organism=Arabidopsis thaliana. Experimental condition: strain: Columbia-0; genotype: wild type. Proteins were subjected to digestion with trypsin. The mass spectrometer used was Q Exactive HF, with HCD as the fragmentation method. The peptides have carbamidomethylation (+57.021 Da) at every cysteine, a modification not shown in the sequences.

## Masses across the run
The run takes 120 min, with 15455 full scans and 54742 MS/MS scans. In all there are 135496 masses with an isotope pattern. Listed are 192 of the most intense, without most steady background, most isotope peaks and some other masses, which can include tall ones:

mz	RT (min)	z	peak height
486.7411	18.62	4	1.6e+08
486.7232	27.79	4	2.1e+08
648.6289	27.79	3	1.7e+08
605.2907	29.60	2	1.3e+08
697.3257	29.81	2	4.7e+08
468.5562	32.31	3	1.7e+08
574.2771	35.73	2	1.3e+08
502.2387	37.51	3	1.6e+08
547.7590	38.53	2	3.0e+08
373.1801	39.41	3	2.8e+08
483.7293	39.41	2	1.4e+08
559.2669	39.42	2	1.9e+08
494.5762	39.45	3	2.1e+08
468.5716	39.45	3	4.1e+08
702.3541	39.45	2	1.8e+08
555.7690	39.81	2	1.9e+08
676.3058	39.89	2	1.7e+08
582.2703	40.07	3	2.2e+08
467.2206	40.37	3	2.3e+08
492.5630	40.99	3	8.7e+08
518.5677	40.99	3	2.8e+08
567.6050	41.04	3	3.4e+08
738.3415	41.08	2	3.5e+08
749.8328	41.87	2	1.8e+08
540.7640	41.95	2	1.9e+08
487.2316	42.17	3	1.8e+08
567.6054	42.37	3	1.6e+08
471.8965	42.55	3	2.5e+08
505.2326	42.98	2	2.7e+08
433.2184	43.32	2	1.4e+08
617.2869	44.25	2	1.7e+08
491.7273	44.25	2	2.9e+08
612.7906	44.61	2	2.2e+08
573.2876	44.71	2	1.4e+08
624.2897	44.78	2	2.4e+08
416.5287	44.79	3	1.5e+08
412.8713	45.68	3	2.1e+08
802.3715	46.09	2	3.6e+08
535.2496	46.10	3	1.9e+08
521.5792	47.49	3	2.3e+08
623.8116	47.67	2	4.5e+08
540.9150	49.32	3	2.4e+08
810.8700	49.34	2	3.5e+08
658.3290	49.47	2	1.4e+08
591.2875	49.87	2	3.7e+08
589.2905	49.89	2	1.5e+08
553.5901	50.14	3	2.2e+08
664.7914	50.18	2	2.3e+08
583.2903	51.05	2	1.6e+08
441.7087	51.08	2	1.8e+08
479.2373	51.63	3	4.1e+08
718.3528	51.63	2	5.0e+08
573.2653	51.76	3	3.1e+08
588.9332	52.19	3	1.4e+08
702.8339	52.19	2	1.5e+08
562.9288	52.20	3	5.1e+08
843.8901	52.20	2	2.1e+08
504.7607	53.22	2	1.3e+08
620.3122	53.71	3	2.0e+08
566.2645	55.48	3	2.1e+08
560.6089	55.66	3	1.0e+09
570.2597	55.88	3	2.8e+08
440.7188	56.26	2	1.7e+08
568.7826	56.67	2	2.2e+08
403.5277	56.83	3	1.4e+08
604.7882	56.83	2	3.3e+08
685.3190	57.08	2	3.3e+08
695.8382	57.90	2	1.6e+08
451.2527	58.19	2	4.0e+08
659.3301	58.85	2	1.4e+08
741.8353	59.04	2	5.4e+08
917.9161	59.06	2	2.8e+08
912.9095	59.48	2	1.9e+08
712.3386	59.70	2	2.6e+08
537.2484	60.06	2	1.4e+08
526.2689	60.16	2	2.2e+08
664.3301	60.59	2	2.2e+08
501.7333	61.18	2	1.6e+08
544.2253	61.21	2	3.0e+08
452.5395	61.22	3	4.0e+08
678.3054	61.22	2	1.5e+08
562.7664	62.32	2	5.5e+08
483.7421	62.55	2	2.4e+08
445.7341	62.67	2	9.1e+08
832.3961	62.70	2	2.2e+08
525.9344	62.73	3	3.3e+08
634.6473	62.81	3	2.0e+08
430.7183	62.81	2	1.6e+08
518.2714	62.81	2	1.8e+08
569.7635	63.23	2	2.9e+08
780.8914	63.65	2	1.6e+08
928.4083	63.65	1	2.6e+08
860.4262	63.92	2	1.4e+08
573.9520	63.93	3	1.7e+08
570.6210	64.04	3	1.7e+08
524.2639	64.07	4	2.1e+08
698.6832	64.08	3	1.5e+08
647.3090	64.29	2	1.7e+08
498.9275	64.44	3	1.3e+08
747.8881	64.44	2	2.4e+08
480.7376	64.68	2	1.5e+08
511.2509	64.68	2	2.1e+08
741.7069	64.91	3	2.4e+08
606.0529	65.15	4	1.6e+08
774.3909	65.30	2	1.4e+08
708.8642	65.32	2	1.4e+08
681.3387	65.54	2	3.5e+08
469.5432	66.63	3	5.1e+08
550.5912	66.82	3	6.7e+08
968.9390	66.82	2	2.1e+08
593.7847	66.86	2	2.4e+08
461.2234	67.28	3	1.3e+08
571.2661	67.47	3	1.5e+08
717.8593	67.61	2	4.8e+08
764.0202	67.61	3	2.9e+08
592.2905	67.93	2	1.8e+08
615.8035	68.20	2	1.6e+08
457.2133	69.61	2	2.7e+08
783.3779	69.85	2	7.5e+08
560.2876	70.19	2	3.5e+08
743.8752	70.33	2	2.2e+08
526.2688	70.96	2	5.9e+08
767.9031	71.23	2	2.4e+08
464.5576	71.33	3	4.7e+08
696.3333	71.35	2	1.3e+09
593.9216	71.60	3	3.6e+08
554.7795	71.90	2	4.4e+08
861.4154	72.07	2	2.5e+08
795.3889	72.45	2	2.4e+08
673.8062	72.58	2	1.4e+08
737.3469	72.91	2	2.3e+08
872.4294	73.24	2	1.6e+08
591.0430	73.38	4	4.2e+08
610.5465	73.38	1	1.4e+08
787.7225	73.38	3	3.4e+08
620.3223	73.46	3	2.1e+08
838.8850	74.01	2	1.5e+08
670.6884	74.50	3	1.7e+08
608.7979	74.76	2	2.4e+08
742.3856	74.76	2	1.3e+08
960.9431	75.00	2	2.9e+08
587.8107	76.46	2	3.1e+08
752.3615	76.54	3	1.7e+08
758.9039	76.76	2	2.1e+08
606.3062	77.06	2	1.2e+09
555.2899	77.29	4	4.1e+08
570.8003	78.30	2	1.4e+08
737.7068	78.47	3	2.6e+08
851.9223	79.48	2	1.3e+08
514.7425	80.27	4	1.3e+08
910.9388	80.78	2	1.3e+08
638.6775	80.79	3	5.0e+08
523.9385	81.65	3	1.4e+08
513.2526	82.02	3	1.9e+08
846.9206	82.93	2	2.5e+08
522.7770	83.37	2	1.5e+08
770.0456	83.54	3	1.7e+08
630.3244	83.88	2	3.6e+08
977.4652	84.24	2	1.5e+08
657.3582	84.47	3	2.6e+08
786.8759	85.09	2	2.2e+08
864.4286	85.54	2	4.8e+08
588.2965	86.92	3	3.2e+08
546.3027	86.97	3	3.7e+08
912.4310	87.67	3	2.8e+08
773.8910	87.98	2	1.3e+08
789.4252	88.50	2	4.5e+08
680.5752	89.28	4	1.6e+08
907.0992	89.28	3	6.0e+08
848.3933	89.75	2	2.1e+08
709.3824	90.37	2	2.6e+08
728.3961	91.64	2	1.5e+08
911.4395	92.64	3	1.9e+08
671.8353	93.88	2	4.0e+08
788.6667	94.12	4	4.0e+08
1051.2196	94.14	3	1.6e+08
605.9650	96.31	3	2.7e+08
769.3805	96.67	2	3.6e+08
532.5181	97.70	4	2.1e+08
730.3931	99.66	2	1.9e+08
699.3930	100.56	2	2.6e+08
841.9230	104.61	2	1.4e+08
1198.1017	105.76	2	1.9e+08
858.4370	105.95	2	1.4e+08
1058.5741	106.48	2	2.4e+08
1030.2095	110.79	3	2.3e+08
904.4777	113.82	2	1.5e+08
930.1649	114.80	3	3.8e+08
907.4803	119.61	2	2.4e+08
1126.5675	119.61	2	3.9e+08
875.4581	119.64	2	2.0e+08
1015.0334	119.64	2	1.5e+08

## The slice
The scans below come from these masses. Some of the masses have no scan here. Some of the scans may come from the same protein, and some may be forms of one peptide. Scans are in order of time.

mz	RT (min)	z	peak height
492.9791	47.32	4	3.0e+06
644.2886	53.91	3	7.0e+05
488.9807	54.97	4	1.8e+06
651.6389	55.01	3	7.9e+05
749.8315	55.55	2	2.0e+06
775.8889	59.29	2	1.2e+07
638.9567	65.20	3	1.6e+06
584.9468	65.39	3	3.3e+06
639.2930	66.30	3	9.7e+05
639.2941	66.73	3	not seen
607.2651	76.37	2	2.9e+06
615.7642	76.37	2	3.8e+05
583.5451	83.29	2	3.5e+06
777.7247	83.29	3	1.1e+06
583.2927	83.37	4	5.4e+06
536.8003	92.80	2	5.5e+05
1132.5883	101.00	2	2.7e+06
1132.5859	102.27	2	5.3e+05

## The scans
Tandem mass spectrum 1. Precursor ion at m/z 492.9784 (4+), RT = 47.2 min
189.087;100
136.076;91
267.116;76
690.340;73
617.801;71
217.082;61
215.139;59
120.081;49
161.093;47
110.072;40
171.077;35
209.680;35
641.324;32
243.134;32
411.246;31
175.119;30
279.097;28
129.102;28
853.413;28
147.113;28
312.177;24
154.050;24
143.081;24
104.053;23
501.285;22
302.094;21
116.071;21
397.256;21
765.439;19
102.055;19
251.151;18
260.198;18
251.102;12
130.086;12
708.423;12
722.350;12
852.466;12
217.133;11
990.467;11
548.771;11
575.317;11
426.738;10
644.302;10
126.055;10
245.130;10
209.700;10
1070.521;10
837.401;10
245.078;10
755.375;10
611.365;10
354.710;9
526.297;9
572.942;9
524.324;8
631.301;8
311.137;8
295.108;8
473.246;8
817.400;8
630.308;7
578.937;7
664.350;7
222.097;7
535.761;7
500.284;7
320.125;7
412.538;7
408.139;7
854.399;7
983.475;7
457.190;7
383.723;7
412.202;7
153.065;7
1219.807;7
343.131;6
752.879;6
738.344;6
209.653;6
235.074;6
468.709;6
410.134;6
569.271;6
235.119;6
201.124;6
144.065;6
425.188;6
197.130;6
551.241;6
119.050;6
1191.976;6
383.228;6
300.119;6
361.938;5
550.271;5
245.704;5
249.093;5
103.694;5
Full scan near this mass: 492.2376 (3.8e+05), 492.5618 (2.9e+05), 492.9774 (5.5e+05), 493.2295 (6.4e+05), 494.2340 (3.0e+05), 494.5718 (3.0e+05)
Marked peaks: 102.06 (immonium E) | 104.05 (immonium M) | 110.07 (immonium H) | 129.10 (y1-H2O) | 130.09 (y1-NH3) | 147.11 (y1) | 161.09 (a2) | 171.08 (b2-H2O) | 189.09 (b2) | 260.20 (y2) | 397.26 (y3) | 473.25 (y12+++) | 526.30 (y4) | 535.76 (y9++) | 641.32 (y5) | 738.34 (y6-NH3) | 752.88 (y13++) | 755.38 (y6) | 817.40 (y14++) | 983.48 (y8) | 1070.52 (y9)
First choice: TSM[Oxidation]ESPHLSDLNDEHIK (confidence 0.99)
Protein: ABC transporter C family member 4 (ABCC4, Q7DM58)
Likely also present: SEYDESGPSIVHR [z=3] - 175.12 (y1) | 217.08 (b2) | 312.18 (y2) | 411.25 (y3) | 611.37 (y5) | 765.44 (y7) | 852.47 (y8)

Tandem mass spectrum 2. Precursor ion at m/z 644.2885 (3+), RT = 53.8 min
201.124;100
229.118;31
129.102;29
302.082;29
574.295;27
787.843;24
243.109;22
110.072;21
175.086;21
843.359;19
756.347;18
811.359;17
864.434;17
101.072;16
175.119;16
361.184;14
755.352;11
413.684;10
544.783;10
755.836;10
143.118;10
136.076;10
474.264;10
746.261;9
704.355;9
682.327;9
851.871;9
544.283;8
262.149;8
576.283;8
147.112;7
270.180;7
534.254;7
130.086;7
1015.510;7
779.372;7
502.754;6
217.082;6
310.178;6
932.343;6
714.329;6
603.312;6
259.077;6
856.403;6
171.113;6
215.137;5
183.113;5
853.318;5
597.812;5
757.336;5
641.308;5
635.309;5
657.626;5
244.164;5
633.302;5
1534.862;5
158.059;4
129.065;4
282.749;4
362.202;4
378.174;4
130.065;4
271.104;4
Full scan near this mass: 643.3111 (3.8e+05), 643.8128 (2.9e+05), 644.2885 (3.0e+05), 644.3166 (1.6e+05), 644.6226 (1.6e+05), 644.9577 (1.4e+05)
Marked peaks: 101.07 (immonium Q) | 175.12 (y1) | 201.12 (a2) | 229.12 (b2) | 361.18 (y3) | 474.26 (y4) | 502.75 (y9++) | 576.28 (y10++) | 603.31 (y5) | 682.33 (y12-CH4SO++) | 704.36 (y6) | 714.33 (y12++) | 787.84 (y13++) | 843.36 (y14-NH3++) | 851.87 (y14++)
First choice: DLQM[Oxidation]M[Oxidation]EFGDKTEIGER (confidence 0.99)
Protein: ABC transporter C family member 4 (ABCC4, Q7DM58)

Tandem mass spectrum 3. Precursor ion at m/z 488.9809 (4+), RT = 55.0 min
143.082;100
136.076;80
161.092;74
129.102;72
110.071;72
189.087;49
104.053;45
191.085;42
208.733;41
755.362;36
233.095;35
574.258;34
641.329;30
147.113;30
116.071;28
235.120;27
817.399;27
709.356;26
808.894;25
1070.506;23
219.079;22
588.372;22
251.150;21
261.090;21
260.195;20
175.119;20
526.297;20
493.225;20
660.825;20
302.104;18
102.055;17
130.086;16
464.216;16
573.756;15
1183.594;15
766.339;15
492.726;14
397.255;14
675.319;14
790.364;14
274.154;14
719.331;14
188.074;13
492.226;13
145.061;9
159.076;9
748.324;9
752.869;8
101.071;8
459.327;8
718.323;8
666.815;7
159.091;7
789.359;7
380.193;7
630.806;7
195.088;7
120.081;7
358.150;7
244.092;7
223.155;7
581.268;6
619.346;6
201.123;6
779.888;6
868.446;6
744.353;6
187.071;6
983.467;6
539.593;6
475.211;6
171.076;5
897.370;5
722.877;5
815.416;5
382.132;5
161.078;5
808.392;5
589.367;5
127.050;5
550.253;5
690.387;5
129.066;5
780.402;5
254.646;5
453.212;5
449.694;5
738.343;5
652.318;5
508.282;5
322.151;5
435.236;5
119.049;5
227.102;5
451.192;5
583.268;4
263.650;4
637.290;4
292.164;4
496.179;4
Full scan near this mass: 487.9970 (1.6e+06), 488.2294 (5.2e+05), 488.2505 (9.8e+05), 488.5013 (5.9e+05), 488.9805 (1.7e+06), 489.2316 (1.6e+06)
Against scan 1, this peptide measures about 15.99 Da lighter. The peaks in common include that scan's y3, y4, y5, y6, y8, y9, y13++ and y14++.
Marked peaks: 102.06 (immonium E) | 104.05 (immonium M) | 110.07 (immonium H) | 129.10 (y1-H2O) | 130.09 (y1-NH3) | 147.11 (y1) | 161.09 (a2) | 171.08 (b2-H2O) | 189.09 (b2) | 254.65 (y4-H2O++) | 260.20 (y2) | 263.65 (y4++) | 322.15 (int SPH) | 380.19 (int EHI) | 382.13 (int DEH) | 397.26 (y3) | 435.24 (int SPHL) | 451.19 (int ESPH) | 496.18 (int NDEH) | 508.28 (y4-H2O) | 526.30 (y4) | 641.33 (y5) | 652.32 (y11-NH3++) | 660.83 (y11++) | 709.36 (y12++) | 738.34 (y6-NH3) | 744.35 (y13-NH3++) | 752.87 (y13++) | 755.36 (y6) | 808.39 (y14-H2O++) | 808.89 (y14-NH3++) | 817.40 (y14++) | 868.45 (y7) | 983.47 (y8) | 1070.51 (y9) | 1183.59 (y10)
First choice: TSMESPHLSDLNDEHIK (confidence 0.99)
Protein: ABC transporter C family member 4 (ABCC4, Q7DM58)
Likely also present: YKVDIAIYGHAHNYER [z=4] - 175.12 (y1) | 292.16 (b2) | 581.27 (y4) | 619.35 (b5) | 718.32 (y5) | 789.36 (y6)

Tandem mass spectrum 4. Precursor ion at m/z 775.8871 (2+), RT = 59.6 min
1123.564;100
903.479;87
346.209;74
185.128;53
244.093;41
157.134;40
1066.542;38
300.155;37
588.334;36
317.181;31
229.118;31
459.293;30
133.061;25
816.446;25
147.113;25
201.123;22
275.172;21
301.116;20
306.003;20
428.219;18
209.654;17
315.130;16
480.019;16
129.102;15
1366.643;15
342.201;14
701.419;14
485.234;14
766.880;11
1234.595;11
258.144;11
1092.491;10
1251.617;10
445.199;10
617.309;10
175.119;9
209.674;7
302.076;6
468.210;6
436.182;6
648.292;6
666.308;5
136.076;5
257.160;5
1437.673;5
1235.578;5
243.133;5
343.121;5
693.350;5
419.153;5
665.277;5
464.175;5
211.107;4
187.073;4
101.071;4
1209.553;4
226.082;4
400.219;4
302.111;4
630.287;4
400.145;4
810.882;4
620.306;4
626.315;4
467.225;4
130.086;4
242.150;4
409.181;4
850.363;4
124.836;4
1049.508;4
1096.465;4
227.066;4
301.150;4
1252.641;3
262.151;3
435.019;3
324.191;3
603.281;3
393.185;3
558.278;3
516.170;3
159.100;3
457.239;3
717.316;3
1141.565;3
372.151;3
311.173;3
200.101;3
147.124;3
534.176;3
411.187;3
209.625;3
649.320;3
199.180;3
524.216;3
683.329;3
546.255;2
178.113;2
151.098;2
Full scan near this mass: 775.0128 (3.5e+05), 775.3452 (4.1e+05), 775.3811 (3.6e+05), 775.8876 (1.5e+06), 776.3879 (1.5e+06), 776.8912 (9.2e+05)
Marked peaks: 101.07 (immonium Q) | 129.10 (y1-H2O) | 130.09 (y1-NH3) | 136.08 (immonium Y) | 147.11 (y1) | 157.13 (a2) | 185.13 (b2) | 187.07 (int AD) | 201.12 (int DI-CO) | 229.12 (int DI) | 243.13 (int IE) | 244.09 (int DQ) | 257.16 (y2-H2O) | 258.14 (y2-NH3) | 275.17 (y2) | 300.16 (b3) | 301.12 (int DQG) | 315.13 (int ADQ) | 346.21 (y3) | 372.15 (int ADQG) | 400.22 (a4) | 411.19 (b4-NH3) | 428.22 (b4) | 436.18 (int QGYS) | 457.24 (a5) | 459.29 (y4) | 464.18 (int DQGY) | 467.23 (b5-H2O) | 468.21 (b5-NH3) | 485.23 (b5) | 588.33 (y5) | 617.31 (y11-H2O++) | 626.32 (y11++) | 630.29 (b6-H2O) | 701.42 (y6) | 717.32 (b7-H2O) | 766.88 (precursor-H2O++) | 816.45 (y7) | 850.36 (b8) | 903.48 (y8) | 1049.51 (y9-NH3) | 1066.54 (y9) | 1092.49 (b10) | 1123.56 (y10) | 1234.60 (y11-NH3) | 1251.62 (y11) | 1366.64 (y12) | 1437.67 (y13)
First choice: LADQGYSDIEIAQK (confidence 0.99)
Protein: Ubiquitin carboxyl-terminal hydrolase 26 (AT9943_LOCUS13164, A0A7G2ESJ4)

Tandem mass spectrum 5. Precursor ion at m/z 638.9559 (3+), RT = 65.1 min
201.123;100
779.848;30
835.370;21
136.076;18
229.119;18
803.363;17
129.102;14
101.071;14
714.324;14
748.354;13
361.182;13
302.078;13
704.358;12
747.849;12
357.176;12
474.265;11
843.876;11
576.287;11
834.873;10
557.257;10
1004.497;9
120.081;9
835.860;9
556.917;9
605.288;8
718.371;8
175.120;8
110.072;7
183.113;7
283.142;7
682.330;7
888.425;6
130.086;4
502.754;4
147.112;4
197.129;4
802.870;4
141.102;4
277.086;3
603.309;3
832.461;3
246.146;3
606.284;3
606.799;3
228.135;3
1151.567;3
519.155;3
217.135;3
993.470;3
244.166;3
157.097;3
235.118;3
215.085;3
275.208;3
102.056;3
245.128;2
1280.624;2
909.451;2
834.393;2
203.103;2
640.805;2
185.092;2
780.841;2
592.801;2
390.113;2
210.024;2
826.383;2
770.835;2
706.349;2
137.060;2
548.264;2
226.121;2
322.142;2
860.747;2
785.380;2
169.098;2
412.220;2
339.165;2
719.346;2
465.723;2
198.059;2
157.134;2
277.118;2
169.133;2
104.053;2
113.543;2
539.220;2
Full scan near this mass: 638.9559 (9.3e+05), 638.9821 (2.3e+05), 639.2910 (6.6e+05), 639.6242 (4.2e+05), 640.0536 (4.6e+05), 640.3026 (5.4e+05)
Relative to scan 2, this peptide measures about 16.00 Da lighter. Shared peaks include that scan's y1, y3, y4, y5, y6, y9++, y10++ and y12++. Shifted by that mass, divided by the ion's charge: scan 2's y13++ to 779.85, y14++ to 843.88.
Marked peaks: 101.07 (immonium Q) | 102.06 (immonium E) | 104.05 (immonium M) | 120.08 (immonium F) | 175.12 (y1) | 201.12 (a2) | 229.12 (b2) | 277.09 (int M[Oxidation]E) | 277.12 (int EF) | 339.17 (b3-H2O) | 357.18 (b3) | 361.18 (y3) | 474.27 (y4) | 502.75 (y9++) | 576.29 (y10++) | 603.31 (y5) | 640.81 (y11++) | 682.33 (y12-CH4SO++) | 704.36 (y6) | 714.32 (y12++) | 747.85 (y13-CH4SO++) | 748.35 (y13-CH4SO++ iso1) | 770.84 (y13-H2O++) | 779.85 (y13++) | 834.87 (y14-H2O++) | 835.37 (y14-NH3++) | 843.88 (y14++) | 1004.50 (y9) | 1151.57 (y10) | 1280.62 (y11)
First choice: DLQMM[Oxidation]EFGDKTEIGER (confidence 0.95)
Protein: ABC transporter C family member 4 (ABCC4, Q7DM58)

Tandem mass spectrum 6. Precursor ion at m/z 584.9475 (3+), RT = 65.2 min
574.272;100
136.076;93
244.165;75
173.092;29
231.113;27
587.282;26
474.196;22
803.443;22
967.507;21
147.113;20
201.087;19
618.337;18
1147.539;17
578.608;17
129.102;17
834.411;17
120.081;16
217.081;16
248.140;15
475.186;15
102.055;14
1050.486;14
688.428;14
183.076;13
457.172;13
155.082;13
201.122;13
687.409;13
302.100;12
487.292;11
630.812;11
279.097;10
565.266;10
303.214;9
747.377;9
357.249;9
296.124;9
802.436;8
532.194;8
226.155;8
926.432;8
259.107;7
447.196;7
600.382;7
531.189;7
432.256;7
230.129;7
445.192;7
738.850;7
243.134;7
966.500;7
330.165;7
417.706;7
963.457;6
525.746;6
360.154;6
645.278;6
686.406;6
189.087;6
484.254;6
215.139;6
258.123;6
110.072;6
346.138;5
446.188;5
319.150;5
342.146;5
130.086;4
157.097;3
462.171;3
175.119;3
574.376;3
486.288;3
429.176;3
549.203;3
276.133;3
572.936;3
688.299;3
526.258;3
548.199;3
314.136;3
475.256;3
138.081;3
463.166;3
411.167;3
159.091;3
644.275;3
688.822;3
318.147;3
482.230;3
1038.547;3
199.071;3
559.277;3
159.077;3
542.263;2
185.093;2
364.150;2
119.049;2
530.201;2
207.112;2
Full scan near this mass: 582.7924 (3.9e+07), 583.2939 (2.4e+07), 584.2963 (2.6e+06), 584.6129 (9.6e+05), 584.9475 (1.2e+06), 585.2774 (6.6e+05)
Marked peaks: 102.06 (immonium E) | 120.08 (immonium F) | 129.10 (y1-H2O) | 130.09 (y1-NH3) | 147.11 (y1) | 159.09 (immonium W) | 248.14 (a2) | 258.12 (b2-H2O) | 259.11 (b2-NH3) | 276.13 (b2) | 296.12 (int PSE-H2O) | 303.21 (y2) | 314.14 (int PSE) | 330.17 (int TDI) | 346.14 (int FTD-H2O) | 360.15 (b3-NH3) | 364.15 (int FTD) | 417.71 (y6++) | 432.26 (y3) | 474.20 (b4-H2O) | 475.19 (b4-NH3) | 482.23 (y7++) | 525.75 (y8++) | 565.27 (y9-H2O++) | 574.27 (y9++) | 578.61 (precursor-H2O+++) | 587.28 (b5-H2O) | 618.34 (y4) | 630.81 (y10++) | 738.85 (y12++) | 747.38 (y5) | 834.41 (y6) | 963.46 (y7) | 1050.49 (y8) | 1147.54 (y9)
First choice: QFTDIPSESEWERK isolated at M+1 (confidence 0.99)
Protein: ABC transporter C family member 4 (ABCC4, Q7DM58)

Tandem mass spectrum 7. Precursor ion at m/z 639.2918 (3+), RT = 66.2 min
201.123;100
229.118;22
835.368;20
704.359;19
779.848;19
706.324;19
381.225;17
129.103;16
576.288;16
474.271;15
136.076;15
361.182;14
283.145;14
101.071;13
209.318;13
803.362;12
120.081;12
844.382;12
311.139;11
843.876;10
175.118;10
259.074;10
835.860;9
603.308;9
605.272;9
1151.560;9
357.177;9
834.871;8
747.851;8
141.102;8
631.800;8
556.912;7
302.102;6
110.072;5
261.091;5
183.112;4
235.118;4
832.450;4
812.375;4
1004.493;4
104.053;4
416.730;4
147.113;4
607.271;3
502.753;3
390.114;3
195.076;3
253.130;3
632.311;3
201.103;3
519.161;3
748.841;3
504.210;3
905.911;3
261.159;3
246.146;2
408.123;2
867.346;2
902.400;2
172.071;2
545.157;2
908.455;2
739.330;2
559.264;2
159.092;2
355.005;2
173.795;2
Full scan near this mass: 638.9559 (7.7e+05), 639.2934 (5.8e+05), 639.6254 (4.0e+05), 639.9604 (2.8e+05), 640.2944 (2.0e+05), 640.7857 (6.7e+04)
Marked peaks: 101.07 (immonium Q) | 104.05 (immonium M) | 120.08 (immonium F) | 175.12 (y1) | 201.12 (a2) | 229.12 (b2) | 261.09 (int ME) | 357.18 (b3) | 361.18 (y3) | 390.11 (int M[Oxidation]ME-H2O) | 408.12 (int M[Oxidation]ME) | 416.73 (y7++) | 474.27 (y4) | 502.75 (y9++) | 504.21 (b4) | 576.29 (y10++) | 603.31 (y5) | 631.80 (y11-H2O++) | 704.36 (y6) | 706.32 (y12++) | 747.85 (y13-CH4SO++) | 779.85 (y13++) | 832.45 (y7) | 834.87 (y14-H2O++) | 835.37 (y14-NH3++) | 843.88 (y14++) | 844.38 (y14++ iso1) | 1004.49 (y9) | 1151.56 (y10)
First choice: DLQM[Oxidation]MEFGDKTEIGER isolated at M+1 (confidence 0.98)
Protein: ABC transporter C family member 4 (ABCC4, Q7DM58)

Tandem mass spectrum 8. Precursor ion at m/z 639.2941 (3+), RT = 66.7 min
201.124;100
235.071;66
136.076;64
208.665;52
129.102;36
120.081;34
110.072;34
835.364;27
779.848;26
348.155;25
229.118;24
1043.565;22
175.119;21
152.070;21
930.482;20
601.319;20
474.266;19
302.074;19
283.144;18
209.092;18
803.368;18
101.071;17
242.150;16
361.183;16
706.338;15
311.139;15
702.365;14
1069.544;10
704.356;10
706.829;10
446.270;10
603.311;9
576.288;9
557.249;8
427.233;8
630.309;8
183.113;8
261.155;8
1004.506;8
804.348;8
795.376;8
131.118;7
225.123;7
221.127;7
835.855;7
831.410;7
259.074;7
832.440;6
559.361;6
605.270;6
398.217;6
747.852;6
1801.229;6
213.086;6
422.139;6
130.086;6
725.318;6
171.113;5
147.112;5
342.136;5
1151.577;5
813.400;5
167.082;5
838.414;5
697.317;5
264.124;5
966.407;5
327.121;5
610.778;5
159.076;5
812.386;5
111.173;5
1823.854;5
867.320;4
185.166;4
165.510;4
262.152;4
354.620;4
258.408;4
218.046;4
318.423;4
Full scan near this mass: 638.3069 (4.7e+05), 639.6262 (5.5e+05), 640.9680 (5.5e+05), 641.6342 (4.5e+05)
Marked peaks: 101.07 (immonium Q) | 120.08 (immonium F) | 175.12 (y1) | 201.12 (a2) | 229.12 (b2) | 361.18 (y3) | 474.27 (y4) | 576.29 (y10++) | 603.31 (y5) | 697.32 (y12-H2O++) | 704.36 (y6) | 706.34 (y12++) | 747.85 (y13-CH4SO++) | 779.85 (y13++) | 832.44 (y7) | 835.36 (y14-NH3++) | 1004.51 (y9) | 1151.58 (y10)
First choice: DLQM[Oxidation]MEFGDKTEIGER isolated at M+1 (confidence 0.90); else DLQMM[Oxidation]EFGDKTEIGER isolated at M+1 (confidence 0.10)
Same sequence; the site is what is uncertain.
Protein: ABC transporter C family member 4 (ABCC4, Q7DM58)

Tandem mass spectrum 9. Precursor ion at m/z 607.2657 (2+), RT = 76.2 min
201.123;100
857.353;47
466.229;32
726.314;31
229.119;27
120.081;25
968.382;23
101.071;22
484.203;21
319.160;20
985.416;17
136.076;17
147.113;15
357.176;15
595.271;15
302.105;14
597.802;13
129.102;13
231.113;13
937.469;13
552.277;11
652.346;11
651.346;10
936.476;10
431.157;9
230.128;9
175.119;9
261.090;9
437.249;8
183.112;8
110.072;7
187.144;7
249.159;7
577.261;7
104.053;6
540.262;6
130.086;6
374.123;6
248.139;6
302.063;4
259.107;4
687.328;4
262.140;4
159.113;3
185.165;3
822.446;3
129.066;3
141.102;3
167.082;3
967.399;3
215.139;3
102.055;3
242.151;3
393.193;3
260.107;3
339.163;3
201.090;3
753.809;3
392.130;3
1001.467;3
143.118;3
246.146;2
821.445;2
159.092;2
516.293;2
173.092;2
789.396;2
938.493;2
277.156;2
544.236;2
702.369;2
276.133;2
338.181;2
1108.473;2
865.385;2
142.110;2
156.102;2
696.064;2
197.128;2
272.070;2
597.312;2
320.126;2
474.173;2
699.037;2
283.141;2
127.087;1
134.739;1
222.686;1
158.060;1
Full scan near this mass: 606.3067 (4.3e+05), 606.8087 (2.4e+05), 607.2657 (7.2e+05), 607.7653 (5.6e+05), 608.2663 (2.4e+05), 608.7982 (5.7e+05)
Marked peaks: 101.07 (immonium Q) | 102.06 (immonium E) | 104.05 (immonium M) | 120.08 (immonium F) | 129.10 (y1-H2O) | 130.09 (y1-NH3) | 147.11 (y1) | 201.12 (a2) | 229.12 (b2) | 242.15 (int LQ) | 260.11 (int QM) | 261.09 (int ME) | 262.14 (y2) | 319.16 (y3) | 320.13 (int FGD) | 339.16 (b3-H2O) | 357.18 (b3) | 374.12 (int MME-H2O) | 392.13 (int MME) | 466.23 (y4) | 484.20 (y8-H2O++) | 577.26 (y5-H2O) | 595.27 (y5) | 726.31 (y6) | 857.35 (y7) | 967.40 (y8-H2O) | 968.38 (y8-NH3) | 985.42 (y8)
First choice: DLQMMEFGDK (confidence 0.99)
Protein: ABC transporter C family member 4 (ABCC4, Q7DM58)
Likely also present: QFDGLVDVYR [z=2] - 175.12 (y1) | 276.13 (b2) | 338.18 (y2) | 437.25 (y3) | 552.28 (y4) | 651.35 (y5) | 936.48 (y8)

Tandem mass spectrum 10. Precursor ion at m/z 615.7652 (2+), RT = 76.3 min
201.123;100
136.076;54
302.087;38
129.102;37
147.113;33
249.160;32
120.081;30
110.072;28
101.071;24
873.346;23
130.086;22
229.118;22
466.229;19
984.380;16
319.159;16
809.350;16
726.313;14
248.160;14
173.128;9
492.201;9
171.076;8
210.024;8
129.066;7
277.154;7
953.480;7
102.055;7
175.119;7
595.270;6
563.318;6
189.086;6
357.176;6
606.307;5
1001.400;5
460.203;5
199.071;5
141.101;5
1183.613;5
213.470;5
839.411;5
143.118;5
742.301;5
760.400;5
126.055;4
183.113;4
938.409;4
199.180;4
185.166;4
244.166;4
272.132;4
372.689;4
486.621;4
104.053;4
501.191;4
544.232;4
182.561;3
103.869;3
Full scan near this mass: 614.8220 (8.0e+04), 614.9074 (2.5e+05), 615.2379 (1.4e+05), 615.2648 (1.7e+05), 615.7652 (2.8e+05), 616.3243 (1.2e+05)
Marked peaks: 101.07 (immonium Q) | 102.06 (immonium E) | 104.05 (immonium M) | 120.08 (immonium F) | 129.10 (y1-H2O) | 130.09 (y1-NH3) | 147.11 (y1) | 201.12 (a2) | 229.12 (b2) | 319.16 (y3) | 357.18 (b3) | 466.23 (y4) | 492.20 (y8-H2O++) | 595.27 (y5) | 726.31 (y6) | 809.35 (y7-CH4SO) | 873.35 (y7) | 984.38 (y8-NH3) | 1001.40 (y8)
First choice: DLQM[Oxidation]MEFGDK isolated at M+1 (confidence 0.70); else DLQMM[Oxidation]EFGDK isolated at M+1 (confidence 0.30)
Same sequence; the site is what is uncertain.
Protein: ABC transporter C family member 4 (ABCC4, Q7DM58)

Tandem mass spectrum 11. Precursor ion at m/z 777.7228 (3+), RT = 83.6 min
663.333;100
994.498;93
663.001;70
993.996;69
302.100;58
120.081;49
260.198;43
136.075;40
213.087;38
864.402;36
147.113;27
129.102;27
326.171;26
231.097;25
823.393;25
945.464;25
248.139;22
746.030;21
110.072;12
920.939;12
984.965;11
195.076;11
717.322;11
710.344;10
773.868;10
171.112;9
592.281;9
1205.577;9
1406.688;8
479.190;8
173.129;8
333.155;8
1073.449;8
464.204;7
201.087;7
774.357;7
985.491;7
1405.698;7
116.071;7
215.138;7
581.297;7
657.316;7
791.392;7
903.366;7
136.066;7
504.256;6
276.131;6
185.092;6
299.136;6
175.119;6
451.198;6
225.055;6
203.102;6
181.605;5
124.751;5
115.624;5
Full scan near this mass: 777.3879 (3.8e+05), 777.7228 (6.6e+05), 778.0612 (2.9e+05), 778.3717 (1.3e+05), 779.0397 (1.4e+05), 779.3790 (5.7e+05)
Marked peaks: 110.07 (immonium H) | 120.08 (immonium F) | 129.10 (y1-H2O) | 147.11 (y1) | 203.10 (a2) | 213.09 (b2-H2O) | 231.10 (b2) | 260.20 (y2) | 299.14 (int PSN) | 326.17 (b3-H2O) | 504.26 (y4) | 581.30 (y10++) | 663.00 (y17+++) | 663.33 (y17+++ iso1) | 945.46 (y16++) | 985.49 (y17-NH3++) | 994.00 (y17++) | 994.50 (y17++ iso1) | 1405.70 (y12)
First choice: ETLPPSNWPFHGNVHLEDLK isolated at M+1 (confidence 0.90)
Protein: ABC transporter C family member 4 (ABCC4, Q7DM58)

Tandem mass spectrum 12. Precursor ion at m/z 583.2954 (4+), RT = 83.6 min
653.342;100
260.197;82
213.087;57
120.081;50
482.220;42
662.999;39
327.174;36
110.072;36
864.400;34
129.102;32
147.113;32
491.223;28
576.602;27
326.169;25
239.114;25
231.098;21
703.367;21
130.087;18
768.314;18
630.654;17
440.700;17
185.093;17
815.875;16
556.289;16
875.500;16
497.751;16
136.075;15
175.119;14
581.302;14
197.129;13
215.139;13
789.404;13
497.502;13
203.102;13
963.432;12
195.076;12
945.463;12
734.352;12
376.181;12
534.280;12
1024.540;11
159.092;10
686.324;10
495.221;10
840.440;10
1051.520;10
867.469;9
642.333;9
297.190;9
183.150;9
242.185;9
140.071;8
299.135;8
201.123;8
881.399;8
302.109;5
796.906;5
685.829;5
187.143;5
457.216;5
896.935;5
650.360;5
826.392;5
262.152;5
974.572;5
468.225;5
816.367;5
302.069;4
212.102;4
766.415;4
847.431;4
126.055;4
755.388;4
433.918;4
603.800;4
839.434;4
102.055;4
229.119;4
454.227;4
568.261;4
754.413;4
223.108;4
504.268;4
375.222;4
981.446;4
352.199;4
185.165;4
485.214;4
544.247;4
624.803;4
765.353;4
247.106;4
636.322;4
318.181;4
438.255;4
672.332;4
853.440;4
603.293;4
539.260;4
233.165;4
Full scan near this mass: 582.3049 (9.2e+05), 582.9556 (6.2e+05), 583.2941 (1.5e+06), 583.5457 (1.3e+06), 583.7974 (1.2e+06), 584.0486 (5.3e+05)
Marked peaks: 102.06 (a1) | 110.07 (immonium H) | 120.08 (immonium F) | 129.10 (y1-H2O) | 130.09 (y1-NH3) | 147.11 (y1) | 159.09 (immonium W) | 203.10 (a2) | 213.09 (b2-H2O) | 231.10 (b2) | 242.19 (y2-H2O) | 260.20 (y2) | 299.14 (int PSN) | 326.17 (b3-H2O) | 375.22 (y3) | 485.21 (int PSNW) | 495.22 (int HLED) | 497.50 (y17++++) | 497.75 (y17++++ iso1) | 504.27 (y4) | 581.30 (y10++) | 630.65 (y16+++) | 663.00 (y17+++) | 703.37 (y12++) | 754.41 (y6) | 853.44 (y14++) | 896.94 (y15++) | 945.46 (y16++) | 1024.54 (y9)
First choice: ETLPPSNWPFHGNVHLEDLK (confidence 0.99)
Protein: ABC transporter C family member 4 (ABCC4, Q7DM58)

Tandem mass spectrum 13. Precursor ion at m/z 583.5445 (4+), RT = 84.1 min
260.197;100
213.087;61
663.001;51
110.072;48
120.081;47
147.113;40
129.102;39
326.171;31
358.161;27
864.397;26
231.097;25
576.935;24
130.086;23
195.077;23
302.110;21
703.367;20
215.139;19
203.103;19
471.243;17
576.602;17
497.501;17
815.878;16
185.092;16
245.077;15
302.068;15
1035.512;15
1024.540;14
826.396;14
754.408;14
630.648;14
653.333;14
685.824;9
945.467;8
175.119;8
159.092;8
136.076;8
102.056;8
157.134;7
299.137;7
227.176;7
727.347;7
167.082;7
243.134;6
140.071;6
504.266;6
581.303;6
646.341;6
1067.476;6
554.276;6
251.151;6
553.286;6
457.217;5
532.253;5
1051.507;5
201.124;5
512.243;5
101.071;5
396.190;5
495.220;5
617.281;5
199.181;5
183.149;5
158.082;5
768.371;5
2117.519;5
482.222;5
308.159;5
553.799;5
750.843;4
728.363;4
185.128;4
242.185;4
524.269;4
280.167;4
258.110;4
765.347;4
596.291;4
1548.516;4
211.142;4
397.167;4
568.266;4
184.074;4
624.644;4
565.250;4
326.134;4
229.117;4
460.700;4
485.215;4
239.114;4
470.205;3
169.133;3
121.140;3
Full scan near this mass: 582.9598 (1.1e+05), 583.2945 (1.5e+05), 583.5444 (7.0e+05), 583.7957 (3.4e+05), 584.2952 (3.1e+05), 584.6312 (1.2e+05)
Marked peaks: 102.06 (a1) | 110.07 (immonium H) | 120.08 (immonium F) | 129.10 (y1-H2O) | 130.09 (y1-NH3) | 147.11 (y1) | 159.09 (immonium W) | 167.08 (int PS-H2O) | 183.15 (int LP-CO) | 185.09 (int PS) | 201.12 (int DL-CO) | 203.10 (a2) | 211.14 (int LP) | 213.09 (b2-H2O) | 215.14 (int TL) | 229.12 (int DL) | 231.10 (b2) | 242.19 (y2-H2O) | 243.13 (int LE) | 245.08 (int ED) | 251.15 (int HL) | 260.20 (y2) | 299.14 (int PSN) | 326.17 (b3-H2O) | 358.16 (int LED) | 396.19 (int PPSN) | 471.24 (int LEDL) | 485.22 (int PSNW) | 495.22 (int HLED) | 497.50 (y17++++) | 504.27 (y4) | 568.27 (int WPFH) | 581.30 (y10++) | 630.65 (y16+++) | 663.00 (y17+++) | 703.37 (y12++) | 754.41 (y6) | 945.47 (y16++) | 1024.54 (y9)
First choice: ETLPPSNWPFHGNVHLEDLK isolated at M+1 (confidence 0.98)
Protein: ABC transporter C family member 4 (ABCC4, Q7DM58)

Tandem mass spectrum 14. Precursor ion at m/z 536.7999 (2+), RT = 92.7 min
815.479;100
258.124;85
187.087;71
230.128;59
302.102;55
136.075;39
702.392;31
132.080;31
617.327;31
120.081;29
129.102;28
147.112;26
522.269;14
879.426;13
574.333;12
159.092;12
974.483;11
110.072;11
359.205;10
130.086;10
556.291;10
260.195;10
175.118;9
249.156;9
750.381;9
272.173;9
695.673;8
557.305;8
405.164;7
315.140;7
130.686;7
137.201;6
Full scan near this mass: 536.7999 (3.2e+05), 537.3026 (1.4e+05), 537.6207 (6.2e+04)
Marked peaks: 129.10 (y1-H2O) | 130.09 (y1-NH3) | 147.11 (y1) | 159.09 (immonium W) | 230.13 (a2) | 258.12 (b2) | 260.20 (y2) | 557.31 (y4-NH3) | 574.33 (y4) | 702.39 (y5) | 815.48 (y6)
First choice: AWLQQWIK (confidence 0.99)
Protein: Ubiquitin carboxyl-terminal hydrolase 26 (AT9943_LOCUS13164, A0A7G2ESJ4)

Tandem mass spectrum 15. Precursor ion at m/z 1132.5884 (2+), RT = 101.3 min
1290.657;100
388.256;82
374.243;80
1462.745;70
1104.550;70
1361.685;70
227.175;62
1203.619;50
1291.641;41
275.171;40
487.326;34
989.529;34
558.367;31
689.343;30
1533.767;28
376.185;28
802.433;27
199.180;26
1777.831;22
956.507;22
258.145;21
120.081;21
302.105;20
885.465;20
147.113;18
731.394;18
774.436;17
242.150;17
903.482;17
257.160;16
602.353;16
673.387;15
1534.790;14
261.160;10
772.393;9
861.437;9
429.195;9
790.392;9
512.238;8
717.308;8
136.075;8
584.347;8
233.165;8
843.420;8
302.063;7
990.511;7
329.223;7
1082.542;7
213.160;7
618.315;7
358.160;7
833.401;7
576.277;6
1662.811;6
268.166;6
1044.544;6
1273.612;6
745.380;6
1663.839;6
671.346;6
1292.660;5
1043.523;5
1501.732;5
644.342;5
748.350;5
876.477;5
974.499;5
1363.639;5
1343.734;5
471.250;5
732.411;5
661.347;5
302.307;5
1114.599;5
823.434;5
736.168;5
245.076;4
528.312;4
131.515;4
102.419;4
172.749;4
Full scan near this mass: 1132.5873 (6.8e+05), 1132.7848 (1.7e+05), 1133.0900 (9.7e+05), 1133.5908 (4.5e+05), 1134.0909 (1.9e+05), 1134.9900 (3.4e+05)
Marked peaks: 120.08 (immonium F) | 147.11 (y1) | 199.18 (a2) | 213.16 (int VI) | 227.18 (b2) | 233.17 (int LF-CO) | 242.15 (int IQ) | 245.08 (int DE) | 257.16 (y2-H2O) | 258.15 (y2-NH3) | 261.16 (int LF) | 275.17 (y2) | 358.16 (int LDE) | 374.24 (b3) | 376.19 (int FLD) | 388.26 (y3) | 429.20 (int LDEA) | 487.33 (b4) | 558.37 (y5) | 584.35 (b5-H2O) | 602.35 (b5) | 673.39 (y6) | 731.39 (b6) | 774.44 (y7) | 802.43 (b7) | 885.47 (b8-H2O) | 903.48 (b8) | 956.51 (b9-H2O) | 989.53 (y9) | 1104.55 (y10) | 1203.62 (y11) | 1273.61 (y12-NH3) | 1290.66 (y12) | 1361.69 (y13) | 1462.75 (y14) | 1533.77 (y15) | 1662.81 (y16) | 1777.83 (b17)
First choice: LLFLDEATASVDSQTDAVIQK (confidence 0.99)
Protein: ABC transporter C family member 4 (ABCC4, Q7DM58)

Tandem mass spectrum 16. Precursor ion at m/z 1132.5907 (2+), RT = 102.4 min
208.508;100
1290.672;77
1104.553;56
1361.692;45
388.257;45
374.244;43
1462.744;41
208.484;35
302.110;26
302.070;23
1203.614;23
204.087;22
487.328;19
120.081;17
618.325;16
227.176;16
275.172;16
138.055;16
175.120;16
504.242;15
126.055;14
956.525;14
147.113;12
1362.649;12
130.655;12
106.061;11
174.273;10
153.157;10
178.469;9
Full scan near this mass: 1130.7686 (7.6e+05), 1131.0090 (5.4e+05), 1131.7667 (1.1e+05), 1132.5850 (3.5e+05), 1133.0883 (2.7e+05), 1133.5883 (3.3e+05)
The same precursor as scan 15. Shared peaks include that scan's b4, y1, y2, y3, y10, y11, y13 and y14.
Marked peaks: 120.08 (immonium F) | 147.11 (y1) | 227.18 (b2) | 275.17 (y2) | 374.24 (b3) | 388.26 (y3) | 487.33 (b4) | 1104.55 (y10) | 1203.61 (y11) | 1361.69 (y13) | 1462.74 (y14)
First choice: LLFLDEATASVDSQTDAVIQK (confidence 0.99)
Protein: ABC transporter C family member 4 (ABCC4, Q7DM58)

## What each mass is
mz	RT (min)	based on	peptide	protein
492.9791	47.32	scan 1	TSM[Oxidation]ESPHLSDLNDEHIK	ABCC4
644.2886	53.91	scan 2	DLQM[Oxidation]M[Oxidation]EFGDKTEIGER	ABCC4
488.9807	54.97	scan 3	TSMESPHLSDLNDEHIK	ABCC4
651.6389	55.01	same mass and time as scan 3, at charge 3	TSMESPHLSDLNDEHIK	ABCC4
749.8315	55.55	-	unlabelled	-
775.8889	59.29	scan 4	LADQGYSDIEIAQK	Ubiquitin carboxyl-terminal hydrolase 26 (A0A7G2ESJ4)
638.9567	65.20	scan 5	DLQMM[Oxidation]EFGDKTEIGER	ABCC4
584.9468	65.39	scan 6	QFTDIPSESEWERK isolated at M+1	ABCC4
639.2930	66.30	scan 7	DLQM[Oxidation]MEFGDKTEIGER isolated at M+1	ABCC4
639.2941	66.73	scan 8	DLQM[Oxidation]MEFGDKTEIGER isolated at M+1 (site uncertain)	ABCC4
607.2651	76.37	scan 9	DLQMMEFGDK	ABCC4
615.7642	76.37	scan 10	DLQM[Oxidation]MEFGDK isolated at M+1 (site uncertain)	ABCC4
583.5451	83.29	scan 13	ETLPPSNWPFHGNVHLEDLK isolated at M+1	ABCC4
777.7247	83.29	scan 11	ETLPPSNWPFHGNVHLEDLK isolated at M+1	ABCC4
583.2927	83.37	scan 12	ETLPPSNWPFHGNVHLEDLK	ABCC4
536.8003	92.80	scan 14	AWLQQWIK	Ubiquitin carboxyl-terminal hydrolase 26 (A0A7G2ESJ4)
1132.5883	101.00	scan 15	LLFLDEATASVDSQTDAVIQK	ABCC4
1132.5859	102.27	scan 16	LLFLDEATASVDSQTDAVIQK	ABCC4

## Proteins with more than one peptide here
- Scans 1, 2, 3, 5, 6, 7, 8, 9, 10, 11, 12, 13, 15 and 16: 6 peptides of ABC transporter C family member 4 (ABCC4, Q7DM58). These scans cover residues 747-762, 898-914, 1247-1280 and 1431-1451 of its 1516 residues.
- Scans 4 and 14: 2 peptides of Ubiquitin carboxyl-terminal hydrolase 26 (AT9943_LOCUS13164, A0A7G2ESJ4). These scans cover residues 78-91 and 1232-1239 of its 1658 residues.